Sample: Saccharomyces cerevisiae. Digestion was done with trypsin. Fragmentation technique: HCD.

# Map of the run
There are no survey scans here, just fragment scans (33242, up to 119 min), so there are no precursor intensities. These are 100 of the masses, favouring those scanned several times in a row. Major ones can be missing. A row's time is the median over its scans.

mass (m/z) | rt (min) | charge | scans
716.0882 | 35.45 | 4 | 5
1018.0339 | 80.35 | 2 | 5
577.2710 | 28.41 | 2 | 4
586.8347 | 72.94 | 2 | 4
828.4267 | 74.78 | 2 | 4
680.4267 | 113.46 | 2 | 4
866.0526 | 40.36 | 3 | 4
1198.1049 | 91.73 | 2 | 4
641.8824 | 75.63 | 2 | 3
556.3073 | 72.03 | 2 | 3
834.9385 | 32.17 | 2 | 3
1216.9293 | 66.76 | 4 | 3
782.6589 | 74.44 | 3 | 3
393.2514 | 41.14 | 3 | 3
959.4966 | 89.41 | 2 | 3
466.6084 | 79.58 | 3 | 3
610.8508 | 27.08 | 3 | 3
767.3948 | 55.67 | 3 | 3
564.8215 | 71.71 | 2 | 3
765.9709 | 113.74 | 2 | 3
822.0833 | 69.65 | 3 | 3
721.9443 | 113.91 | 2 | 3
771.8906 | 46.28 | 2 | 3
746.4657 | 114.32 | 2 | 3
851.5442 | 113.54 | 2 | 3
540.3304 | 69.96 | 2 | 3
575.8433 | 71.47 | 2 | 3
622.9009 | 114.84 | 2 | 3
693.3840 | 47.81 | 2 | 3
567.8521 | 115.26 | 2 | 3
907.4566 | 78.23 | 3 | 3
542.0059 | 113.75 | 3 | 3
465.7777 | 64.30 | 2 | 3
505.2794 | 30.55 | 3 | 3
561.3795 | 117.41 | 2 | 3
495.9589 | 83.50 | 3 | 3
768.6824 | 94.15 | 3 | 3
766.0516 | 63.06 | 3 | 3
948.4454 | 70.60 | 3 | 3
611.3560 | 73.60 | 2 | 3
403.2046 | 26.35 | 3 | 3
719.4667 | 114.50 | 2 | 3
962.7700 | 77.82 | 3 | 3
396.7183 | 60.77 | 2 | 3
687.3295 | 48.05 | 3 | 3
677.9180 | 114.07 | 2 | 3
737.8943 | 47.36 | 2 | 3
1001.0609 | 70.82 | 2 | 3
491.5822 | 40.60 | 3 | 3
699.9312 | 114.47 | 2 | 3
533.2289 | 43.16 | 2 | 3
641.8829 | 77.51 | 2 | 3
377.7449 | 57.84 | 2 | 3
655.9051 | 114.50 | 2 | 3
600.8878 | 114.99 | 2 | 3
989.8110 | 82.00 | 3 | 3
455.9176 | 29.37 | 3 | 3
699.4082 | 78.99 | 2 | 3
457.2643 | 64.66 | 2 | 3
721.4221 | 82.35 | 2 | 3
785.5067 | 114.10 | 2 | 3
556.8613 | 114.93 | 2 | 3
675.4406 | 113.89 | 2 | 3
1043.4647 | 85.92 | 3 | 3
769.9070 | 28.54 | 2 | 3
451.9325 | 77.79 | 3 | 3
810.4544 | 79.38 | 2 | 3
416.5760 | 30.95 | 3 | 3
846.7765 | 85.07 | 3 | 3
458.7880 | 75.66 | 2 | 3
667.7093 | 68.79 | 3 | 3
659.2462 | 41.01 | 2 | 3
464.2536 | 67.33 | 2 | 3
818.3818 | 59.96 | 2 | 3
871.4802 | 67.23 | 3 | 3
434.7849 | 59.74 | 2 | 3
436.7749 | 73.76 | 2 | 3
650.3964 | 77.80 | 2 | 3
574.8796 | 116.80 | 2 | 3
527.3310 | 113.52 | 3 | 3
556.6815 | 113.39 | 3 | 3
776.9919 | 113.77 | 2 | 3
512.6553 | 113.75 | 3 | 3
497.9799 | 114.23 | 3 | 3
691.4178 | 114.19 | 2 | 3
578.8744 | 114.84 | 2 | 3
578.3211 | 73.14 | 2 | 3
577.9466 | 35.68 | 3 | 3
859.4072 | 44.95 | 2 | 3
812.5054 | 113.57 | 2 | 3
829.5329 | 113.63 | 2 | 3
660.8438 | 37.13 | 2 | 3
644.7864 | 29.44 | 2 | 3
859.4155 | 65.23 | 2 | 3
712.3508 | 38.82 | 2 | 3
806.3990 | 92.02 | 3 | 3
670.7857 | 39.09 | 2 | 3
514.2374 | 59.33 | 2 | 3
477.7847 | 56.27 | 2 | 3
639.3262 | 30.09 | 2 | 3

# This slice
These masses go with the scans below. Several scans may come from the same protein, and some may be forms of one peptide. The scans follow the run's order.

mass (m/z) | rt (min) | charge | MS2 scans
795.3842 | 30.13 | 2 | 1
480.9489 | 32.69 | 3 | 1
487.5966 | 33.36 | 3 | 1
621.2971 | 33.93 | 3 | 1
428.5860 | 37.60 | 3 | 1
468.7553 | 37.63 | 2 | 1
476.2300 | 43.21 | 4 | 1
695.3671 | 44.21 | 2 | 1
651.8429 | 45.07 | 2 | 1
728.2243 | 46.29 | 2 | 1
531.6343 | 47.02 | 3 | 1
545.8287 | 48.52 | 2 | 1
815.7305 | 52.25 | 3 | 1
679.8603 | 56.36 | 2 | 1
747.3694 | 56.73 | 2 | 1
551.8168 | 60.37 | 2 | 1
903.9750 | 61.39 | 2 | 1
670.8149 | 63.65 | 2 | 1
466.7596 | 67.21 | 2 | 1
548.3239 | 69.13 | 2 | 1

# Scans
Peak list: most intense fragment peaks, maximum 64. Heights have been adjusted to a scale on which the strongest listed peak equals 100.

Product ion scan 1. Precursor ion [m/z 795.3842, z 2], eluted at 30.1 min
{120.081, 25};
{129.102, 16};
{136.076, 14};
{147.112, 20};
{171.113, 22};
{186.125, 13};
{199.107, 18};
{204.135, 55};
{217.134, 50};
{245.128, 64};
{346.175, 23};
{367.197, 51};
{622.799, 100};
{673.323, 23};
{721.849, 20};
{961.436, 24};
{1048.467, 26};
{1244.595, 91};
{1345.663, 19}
Peak assignments: 622.799: y11(2+), 1244.595: y11, 245.128: b2, 204.135: y2, 367.197: y3, 217.134: a2, 1048.467: y9, 120.081: F immonium, 961.436: y8, 673.323: y12(2+), 346.175: b3, 171.113: PT-CO internal, 147.112: y1, 721.849: y13(2+), 199.107: PT internal, 129.102: y1-H2O, 136.076: Y immonium, 186.125: y2-H2O
Call: FPTPVSHNDDLYGK
ID confidence: confident

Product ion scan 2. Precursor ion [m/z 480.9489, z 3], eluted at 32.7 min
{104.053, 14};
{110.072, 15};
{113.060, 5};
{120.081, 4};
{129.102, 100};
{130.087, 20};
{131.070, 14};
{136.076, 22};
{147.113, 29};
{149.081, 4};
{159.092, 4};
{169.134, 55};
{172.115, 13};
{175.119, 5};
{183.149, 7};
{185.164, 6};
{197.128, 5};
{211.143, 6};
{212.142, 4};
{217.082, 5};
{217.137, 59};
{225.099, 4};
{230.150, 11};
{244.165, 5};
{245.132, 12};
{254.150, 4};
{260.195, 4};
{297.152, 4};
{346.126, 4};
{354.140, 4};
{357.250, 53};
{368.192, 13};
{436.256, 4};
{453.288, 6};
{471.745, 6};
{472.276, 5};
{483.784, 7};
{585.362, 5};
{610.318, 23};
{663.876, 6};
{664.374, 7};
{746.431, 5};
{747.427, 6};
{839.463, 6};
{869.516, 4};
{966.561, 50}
Peak assignments: 129.102: y1-H2O, 217.137: a2, 357.250: y3, 966.561: y9, 147.113: y1, 610.318: PGQVID internal, 130.087: y1-NH3, 104.053: M immonium, 245.132: b2, 230.150: TK internal, 483.784: y9(2+), 183.149: PL-CO internal, 664.374: y12(2+) 13C, 663.876: y12(2+), 211.143: PL internal, 472.276: y4, 585.362: y5, 869.516: y8, 260.195: y2
Call: IMTKPGQVIDPLK with an M+1 precursor
ID confidence: confident

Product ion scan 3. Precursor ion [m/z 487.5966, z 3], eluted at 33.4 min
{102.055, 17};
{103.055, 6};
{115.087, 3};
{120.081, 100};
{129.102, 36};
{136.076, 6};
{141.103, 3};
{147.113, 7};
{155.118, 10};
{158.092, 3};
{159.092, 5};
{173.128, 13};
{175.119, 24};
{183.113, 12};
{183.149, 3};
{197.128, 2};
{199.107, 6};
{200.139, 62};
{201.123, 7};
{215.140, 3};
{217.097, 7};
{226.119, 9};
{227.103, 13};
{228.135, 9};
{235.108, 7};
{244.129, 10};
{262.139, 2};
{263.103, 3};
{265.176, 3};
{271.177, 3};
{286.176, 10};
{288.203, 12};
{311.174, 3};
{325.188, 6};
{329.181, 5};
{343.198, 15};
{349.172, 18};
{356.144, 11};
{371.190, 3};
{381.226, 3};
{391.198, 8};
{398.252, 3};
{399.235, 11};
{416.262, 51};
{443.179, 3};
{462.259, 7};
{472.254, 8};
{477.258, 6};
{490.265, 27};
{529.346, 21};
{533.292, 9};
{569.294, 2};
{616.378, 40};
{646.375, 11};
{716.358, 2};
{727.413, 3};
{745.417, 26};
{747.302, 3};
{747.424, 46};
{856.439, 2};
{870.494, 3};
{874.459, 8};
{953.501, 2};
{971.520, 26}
Peak assignments: 120.081: F immonium, 416.262: y3, 616.378: y5, 490.265: b4, 745.417: y6, 971.520: y8, 175.119: y1, 529.346: y4, 102.055: E immonium, 343.198: DKV internal, 227.103: PE internal, 173.128: SI-CO internal, 183.113: SI-H2O internal, 288.203: y2, 356.144: PEE internal, 399.235: y3-NH3, 244.129: DK internal, 472.254: b4-H2O, 391.198: b3, 874.459: y7, 235.108: a2, 201.123: SI internal, 199.107: PE-CO internal, 477.258: y8-H2O(2+), 329.181: SIQ internal, 158.092: y1-NH3, 727.413: y6-H2O, 398.252: y3-H2O, 443.179: PEES internal, 311.174: SIQ-H2O internal, 263.103: b2, 271.177: y2-NH3, 265.176: y4(2+), 197.128: VP internal, 716.358: b6, 953.501: y8-H2O
Call: FDKVPEESIQLR
ID confidence: confident

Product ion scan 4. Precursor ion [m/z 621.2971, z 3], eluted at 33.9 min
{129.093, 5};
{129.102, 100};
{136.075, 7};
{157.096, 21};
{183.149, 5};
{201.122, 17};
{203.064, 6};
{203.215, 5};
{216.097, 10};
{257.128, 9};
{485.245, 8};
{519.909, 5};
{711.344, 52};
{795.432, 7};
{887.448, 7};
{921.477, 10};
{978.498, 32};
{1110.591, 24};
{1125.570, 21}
Peak assignments: 129.102: a2, 711.344: y6, 978.498: y9, 157.096: b2, 1125.570: y10, 216.097: TN internal, 921.477: y8, 485.245: y4, 136.075: Y immonium, 203.064: SD internal
Call: GVSDTNYFGPLPEHNSK
ID confidence: probable

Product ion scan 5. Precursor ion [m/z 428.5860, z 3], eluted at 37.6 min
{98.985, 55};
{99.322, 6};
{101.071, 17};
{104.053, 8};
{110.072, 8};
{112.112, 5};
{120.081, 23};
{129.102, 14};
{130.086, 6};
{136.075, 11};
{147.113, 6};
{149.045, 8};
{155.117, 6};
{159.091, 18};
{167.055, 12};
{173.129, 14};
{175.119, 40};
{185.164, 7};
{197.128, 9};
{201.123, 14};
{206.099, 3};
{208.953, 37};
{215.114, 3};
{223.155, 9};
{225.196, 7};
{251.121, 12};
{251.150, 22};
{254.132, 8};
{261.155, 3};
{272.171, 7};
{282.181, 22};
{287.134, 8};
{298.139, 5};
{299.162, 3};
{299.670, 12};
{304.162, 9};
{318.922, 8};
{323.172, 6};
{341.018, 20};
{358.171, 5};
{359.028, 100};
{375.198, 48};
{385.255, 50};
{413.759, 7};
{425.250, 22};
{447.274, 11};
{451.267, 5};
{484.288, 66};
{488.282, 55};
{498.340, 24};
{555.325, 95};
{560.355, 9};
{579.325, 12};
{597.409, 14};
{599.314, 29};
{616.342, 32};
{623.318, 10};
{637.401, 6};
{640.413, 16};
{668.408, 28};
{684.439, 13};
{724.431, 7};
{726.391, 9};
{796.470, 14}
Peak assignments: 555.325: b5, 484.288: b4, 488.282: y4, 375.198: y3, 175.119: y1, 616.342: y5, 599.314: y5-NH3, 668.408: b6, 120.081: b2-NH3(2+), 101.071: Q immonium, 640.413: a6, 796.470: b7, 299.670: y5-H2O(2+), 304.162: y2, 287.134: y2-NH3, 358.171: y3-NH3
Call: RVLDALQLAER
ID confidence: confident

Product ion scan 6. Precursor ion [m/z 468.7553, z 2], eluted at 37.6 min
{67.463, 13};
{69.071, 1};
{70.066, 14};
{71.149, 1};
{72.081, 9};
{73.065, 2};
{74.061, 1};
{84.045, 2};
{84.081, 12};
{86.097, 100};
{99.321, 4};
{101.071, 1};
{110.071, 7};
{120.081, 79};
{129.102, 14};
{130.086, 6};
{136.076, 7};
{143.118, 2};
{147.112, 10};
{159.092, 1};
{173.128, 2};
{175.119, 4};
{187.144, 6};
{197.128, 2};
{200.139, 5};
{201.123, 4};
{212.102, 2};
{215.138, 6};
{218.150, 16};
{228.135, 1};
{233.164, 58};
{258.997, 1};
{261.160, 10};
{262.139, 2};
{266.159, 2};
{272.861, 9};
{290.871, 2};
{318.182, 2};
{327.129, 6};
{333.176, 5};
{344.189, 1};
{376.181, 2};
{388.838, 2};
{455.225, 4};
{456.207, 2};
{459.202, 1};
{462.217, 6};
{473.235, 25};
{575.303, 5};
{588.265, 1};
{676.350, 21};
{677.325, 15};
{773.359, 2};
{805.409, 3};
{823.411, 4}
Peak assignments: 86.097: L/I immonium, 120.081: F immonium, 233.164: a2, 676.350: y6, 218.150: y2, 129.102: y1-H2O, 84.081: K-NH3 immonium, 261.160: b2, 147.112: y1, 187.144: TL-CO internal, 130.086: y1-NH3, 215.138: TL internal, 462.217: y4, 200.139: y2-H2O, 333.176: y3, 575.303: y5, 823.411: y7, 201.123: y2-NH3, 805.409: y7-H2O, 84.045: E-H2O immonium, 197.128: TL-H2O internal, 74.061: T immonium
Call: LFTLEDAK
ID confidence: confident

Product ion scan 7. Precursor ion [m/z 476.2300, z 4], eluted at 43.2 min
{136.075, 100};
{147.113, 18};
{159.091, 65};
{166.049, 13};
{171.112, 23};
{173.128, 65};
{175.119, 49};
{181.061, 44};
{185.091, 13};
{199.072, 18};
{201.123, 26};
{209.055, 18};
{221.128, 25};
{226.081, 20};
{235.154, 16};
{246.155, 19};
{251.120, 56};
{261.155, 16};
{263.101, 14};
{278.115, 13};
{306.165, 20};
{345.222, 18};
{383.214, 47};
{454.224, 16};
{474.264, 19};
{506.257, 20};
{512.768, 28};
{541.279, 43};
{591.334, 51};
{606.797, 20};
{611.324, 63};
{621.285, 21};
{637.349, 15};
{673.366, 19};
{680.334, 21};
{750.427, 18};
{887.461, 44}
Peak assignments: -
Call: none found

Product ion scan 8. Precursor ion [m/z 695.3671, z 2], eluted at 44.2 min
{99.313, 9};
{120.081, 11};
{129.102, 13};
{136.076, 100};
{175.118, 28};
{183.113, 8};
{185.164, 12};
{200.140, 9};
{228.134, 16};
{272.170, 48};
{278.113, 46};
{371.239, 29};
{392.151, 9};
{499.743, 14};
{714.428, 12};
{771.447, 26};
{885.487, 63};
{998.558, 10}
Peak assignments: 136.076: Y immonium, 885.487: y8, 272.170: y2, 278.113: b2, 371.239: y3, 175.118: y1, 771.447: y7, 228.134: NL internal, 714.428: y6, 120.081: F immonium, 200.140: NL-CO internal, 392.151: b3
Call: YNNLNGPFVVPR
ID confidence: confident

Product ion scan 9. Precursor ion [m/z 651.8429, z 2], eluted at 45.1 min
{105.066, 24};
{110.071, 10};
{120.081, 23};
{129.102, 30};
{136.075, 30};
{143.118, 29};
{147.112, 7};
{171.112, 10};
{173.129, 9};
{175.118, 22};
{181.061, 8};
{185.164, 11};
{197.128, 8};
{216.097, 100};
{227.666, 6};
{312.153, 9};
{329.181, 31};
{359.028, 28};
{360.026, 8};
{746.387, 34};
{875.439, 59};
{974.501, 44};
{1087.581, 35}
Peak assignments: 216.097: b2, 875.439: y7, 974.501: y8, 1087.581: y9, 746.387: y6, 329.181: b3, 143.118: GL-CO internal, 175.118: y1, 171.112: GL internal, 312.153: b3-NH3
Call: SQLVEGLQSWR
ID confidence: confident

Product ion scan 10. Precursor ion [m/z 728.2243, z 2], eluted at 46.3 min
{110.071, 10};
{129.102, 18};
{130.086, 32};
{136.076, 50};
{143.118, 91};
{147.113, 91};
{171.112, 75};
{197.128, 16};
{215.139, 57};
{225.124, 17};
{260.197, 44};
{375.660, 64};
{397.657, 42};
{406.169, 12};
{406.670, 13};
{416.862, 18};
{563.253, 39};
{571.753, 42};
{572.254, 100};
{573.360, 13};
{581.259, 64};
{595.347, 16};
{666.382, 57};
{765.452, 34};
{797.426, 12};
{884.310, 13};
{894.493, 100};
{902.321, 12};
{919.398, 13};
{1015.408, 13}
Peak assignments: -
Call: no peptide assigned

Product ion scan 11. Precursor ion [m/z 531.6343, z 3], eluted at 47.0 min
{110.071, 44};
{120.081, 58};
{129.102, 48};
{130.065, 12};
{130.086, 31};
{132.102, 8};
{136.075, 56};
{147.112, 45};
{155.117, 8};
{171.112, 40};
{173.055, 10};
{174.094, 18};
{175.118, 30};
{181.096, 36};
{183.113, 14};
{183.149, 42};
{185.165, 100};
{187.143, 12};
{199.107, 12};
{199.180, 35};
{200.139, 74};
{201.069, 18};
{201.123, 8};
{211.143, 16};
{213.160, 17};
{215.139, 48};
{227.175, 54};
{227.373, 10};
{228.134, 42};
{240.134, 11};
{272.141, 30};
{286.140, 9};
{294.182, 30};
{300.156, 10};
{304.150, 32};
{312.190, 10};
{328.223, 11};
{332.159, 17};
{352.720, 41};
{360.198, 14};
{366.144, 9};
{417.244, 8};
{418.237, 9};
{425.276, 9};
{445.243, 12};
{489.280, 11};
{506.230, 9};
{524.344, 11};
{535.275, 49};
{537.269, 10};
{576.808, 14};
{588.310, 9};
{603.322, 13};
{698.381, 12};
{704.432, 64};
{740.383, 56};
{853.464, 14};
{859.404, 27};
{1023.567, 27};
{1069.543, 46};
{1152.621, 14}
Peak assignments: 185.165: a2, 740.383: y6, 110.071: H immonium, 175.118: y1, 1023.567: y9, 213.160: b2, 853.464: y7, 1152.621: y10, 576.808: y10(2+), 603.322: y5, 489.280: y4, 300.156: IEG internal, 418.237: y7-H2O(2+)
Call: VLNIEGIIHNNSIR with an M+1 precursor
ID confidence: probable

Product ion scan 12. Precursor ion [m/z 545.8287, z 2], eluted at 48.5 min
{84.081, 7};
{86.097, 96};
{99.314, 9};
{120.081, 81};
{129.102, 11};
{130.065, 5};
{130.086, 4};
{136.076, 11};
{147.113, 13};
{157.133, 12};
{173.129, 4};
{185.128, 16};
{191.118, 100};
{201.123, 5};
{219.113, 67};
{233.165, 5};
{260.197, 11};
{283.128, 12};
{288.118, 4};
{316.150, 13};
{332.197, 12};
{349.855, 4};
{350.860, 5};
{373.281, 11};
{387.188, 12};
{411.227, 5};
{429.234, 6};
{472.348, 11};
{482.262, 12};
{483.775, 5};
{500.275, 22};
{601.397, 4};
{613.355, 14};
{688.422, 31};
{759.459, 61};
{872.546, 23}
Peak assignments: 191.118: a2, 86.097: L/I immonium, 120.081: F immonium, 219.113: b2, 759.459: y7, 688.422: y6, 872.546: y8, 185.128: IA internal, 147.113: y1, 316.150: SEV internal, 157.133: IA-CO internal, 332.197: b3, 387.188: ASEV internal, 260.197: y2, 472.348: y4, 129.102: y1-H2O, 373.281: y3, 84.081: K-NH3 immonium, 429.234: SEVL internal, 601.397: y5, 130.086: y1-NH3, 288.118: ASE internal
Call: AFIASEVLIK
ID confidence: confident

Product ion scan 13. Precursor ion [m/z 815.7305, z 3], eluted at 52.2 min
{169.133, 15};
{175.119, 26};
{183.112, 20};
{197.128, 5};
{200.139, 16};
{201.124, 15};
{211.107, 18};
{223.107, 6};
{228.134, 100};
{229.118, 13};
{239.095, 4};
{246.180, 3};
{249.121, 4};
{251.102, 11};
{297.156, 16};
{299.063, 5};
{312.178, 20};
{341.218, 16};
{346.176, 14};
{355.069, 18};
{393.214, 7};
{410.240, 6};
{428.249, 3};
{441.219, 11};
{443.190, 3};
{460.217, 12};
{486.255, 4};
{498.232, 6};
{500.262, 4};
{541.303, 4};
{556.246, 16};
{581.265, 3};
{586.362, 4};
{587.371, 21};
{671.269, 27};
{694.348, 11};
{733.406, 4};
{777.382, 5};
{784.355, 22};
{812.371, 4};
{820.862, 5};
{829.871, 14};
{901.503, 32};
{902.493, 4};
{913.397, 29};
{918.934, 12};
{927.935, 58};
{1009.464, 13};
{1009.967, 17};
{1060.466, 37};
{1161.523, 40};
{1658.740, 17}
Peak assignments: 228.134: b2, 927.935: y16(2+), 1161.523: y9, 1060.466: y8, 913.397: y7, 671.269: y5, 175.119: y1, 784.355: y6, 312.178: y2, 183.112: IS-H2O internal, 211.107: b2-NH3, 1658.740: y14, 1009.967: y17(2+) 13C, 556.246: y4, 200.139: a2, 341.218: b3, 169.133: PV-CO internal, 201.124: IS internal, 829.871: y14(2+), 229.118: ID internal, 1009.464: y17(2+), 918.934: y16-H2O(2+), 251.102: SY internal, 441.219: y3, 223.107: SY-CO internal, 410.240: b4-H2O, 197.128: PV internal, 820.862: y14-H2O(2+), 249.121: TF internal, 428.249: b4, 581.265: y9(2+)
Call: LNISYPVN[-17.0265]GSQKTFEIDDEHR
ID confidence: possible
Not ruled out: LNISYPVNGSQ[-17.0265]KTFEIDDEHR, unlikely

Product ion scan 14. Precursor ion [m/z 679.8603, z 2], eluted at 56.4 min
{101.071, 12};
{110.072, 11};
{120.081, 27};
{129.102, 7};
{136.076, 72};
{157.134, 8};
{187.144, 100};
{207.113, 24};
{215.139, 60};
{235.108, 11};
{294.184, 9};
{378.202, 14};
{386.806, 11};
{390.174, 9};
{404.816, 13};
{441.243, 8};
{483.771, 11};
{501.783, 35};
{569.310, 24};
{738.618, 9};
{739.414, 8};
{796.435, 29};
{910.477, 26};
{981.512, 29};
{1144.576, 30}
Peak assignments: 187.144: a2, 136.076: Y immonium, 215.139: b2, 1144.576: y11, 981.512: y10, 796.435: y8, 120.081: F immonium, 910.477: y9, 569.310: y5, 207.113: YA-CO internal, 378.202: b3, 235.108: YA internal, 294.184: y2, 739.414: y7, 129.102: y1-H2O
Call: TLYANGGIGAFFK
ID confidence: confident

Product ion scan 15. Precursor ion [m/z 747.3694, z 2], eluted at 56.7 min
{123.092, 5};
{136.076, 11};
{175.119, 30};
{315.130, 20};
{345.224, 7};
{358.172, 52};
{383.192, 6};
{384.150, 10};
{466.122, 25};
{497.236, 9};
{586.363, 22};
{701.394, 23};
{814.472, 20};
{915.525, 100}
Peak assignments: 915.525: y8, 175.119: y1, 701.394: y6, 814.472: y7, 136.076: Y immonium
Call: [+42.0106]-M[+15.9949]PEYTLLADNIR
ID confidence: probable

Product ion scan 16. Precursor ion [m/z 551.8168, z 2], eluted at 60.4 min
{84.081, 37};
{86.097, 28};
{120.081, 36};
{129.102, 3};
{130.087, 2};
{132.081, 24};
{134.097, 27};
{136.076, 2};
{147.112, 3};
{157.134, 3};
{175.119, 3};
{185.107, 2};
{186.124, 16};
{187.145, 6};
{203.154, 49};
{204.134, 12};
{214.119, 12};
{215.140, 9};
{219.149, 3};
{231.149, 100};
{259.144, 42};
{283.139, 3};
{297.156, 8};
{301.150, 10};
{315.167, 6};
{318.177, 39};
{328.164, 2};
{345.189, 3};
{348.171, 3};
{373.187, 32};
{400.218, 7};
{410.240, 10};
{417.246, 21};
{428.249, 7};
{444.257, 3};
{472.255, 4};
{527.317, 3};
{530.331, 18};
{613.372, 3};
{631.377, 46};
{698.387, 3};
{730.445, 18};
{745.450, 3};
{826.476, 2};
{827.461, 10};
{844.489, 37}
Peak assignments: -
Call: no confident match

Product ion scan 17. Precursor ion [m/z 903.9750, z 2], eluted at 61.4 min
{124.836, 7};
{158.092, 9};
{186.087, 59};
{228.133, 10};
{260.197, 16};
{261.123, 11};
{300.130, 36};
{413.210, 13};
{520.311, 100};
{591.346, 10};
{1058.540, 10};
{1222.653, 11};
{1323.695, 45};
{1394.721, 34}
Peak assignments: 520.311: y4, 186.087: b2, 1323.695: y11, 300.130: b3, 1394.721: y12, 260.197: y2, 413.210: b4, 261.123: PY internal, 1222.653: y10, 228.133: NL internal, 591.346: y5, 1058.540: y9-NH3, 158.092: a2
Call: NANLATFQNELAPYIK
ID confidence: confident

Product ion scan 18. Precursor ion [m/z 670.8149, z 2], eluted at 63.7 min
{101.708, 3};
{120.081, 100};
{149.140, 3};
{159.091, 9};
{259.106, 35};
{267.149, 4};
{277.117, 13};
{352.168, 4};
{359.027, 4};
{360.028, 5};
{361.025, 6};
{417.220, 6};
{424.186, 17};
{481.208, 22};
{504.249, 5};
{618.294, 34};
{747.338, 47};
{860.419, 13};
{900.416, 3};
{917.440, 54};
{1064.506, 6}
Peak assignments: 120.081: F immonium, 917.440: y9, 747.338: y7, 259.106: b2-H2O, 618.294: y6, 481.208: b4, 424.186: b3, 860.419: y8, 277.117: b2, 1064.506: y10, 417.220: y4, 504.249: y5, 900.416: y9-NH3
Call: [+42.0106]-SFFGLENSGNAR
ID confidence: confident

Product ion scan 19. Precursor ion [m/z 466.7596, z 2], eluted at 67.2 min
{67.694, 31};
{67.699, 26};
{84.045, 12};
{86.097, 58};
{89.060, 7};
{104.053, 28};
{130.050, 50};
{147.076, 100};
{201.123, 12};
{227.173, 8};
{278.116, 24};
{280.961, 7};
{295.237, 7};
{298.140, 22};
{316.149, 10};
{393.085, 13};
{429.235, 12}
Peak assignments: 147.076: y1, 86.097: L/I immonium, 130.050: y1-NH3, 104.053: M immonium, 278.116: y2, 298.140: b3-H2O, 84.045: Q-NH3 immonium, 429.235: b4, 201.123: a2, 316.149: b3, 227.173: LL internal
Call: LDSLLLMQ
ID confidence: confident

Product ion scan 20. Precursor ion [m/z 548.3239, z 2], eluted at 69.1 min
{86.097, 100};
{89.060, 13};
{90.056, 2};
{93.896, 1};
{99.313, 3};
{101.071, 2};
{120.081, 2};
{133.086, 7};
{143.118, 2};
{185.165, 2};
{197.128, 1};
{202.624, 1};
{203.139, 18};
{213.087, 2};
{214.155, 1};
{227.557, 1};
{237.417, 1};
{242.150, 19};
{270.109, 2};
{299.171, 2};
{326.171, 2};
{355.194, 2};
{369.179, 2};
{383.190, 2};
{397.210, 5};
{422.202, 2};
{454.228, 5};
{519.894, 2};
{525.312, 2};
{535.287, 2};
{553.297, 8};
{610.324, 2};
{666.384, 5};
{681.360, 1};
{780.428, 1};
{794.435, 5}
Peak assignments: 86.097: L/I immonium, 242.150: b3, 203.139: y2, 794.435: b9, 397.210: PDLA internal, 213.087: PD internal, 90.056: y1, 383.190: GPDL internal, 270.109: GPD internal, 610.324: b7, 101.071: a2, 326.171: PDL internal, 369.179: VGPD internal, 214.155: a3
Call: GAIVGPDLAVLA
ID confidence: possible

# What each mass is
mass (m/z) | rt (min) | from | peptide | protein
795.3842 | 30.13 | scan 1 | FPTPVSHNDDLYGK | RPL1A
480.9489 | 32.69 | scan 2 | IMTKPGQVIDPLK with an M+1 precursor | UTP14
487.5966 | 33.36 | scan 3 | FDKVPEESIQLR | RRP12
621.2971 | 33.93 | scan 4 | GVSDTNYFGPLPEHNSK | PUF2
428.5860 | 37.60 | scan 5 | RVLDALQLAER | UTP14
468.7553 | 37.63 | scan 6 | LFTLEDAK | SEC63
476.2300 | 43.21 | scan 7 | not assigned | -
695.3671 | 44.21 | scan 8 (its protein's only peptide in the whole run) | YNNLNGPFVVPR | ICY1 (rests on one peptide)
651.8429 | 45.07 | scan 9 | SQLVEGLQSWR | PSD2
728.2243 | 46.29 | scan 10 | not assigned | -
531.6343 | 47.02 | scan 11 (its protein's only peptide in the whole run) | VLNIEGIIHNNSIR with an M+1 precursor | HUA2 (rests on one peptide)
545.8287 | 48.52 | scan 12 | AFIASEVLIK | RPL1A
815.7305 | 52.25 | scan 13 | LNISYPVN[-17.0265]GSQKTFEIDDEHR (uncertain) | RPS6A, if the peptide is right
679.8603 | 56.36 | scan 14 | TLYANGGIGAFFK | YMC1
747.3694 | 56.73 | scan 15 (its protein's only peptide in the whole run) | [+42.0106]-M[+15.9949]PEYTLLADNIR | TPO5 (rests on one peptide)
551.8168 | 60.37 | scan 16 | not assigned | -
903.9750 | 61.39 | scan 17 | NANLATFQNELAPYIK | RRP12
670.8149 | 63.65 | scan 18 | [+42.0106]-SFFGLENSGNAR | PAT1
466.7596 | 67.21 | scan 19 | LDSLLLMQ | LGE1
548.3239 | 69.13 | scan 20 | GAIVGPDLAVLA (uncertain) | RPS6A, if the peptide is right

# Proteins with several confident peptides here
- Scans 1 and 12: 2 peptides of Large ribosomal subunit protein uL1A (RPL1A, P0CX43). These scans cover residues 109-118 and 134-147 of its 217 residues.
- Scans 2 and 5: 2 peptides of U3 small nucleolar RNA-associated protein 14 (UTP14, Q04500). These scans cover residues 15-25 and 883-895 of its 899 residues.
- Scans 3 and 17: 2 peptides of Ribosomal RNA-processing protein 12 (RRP12, Q12754). These scans cover residues 523-538 and 544-555 of its 1228 residues.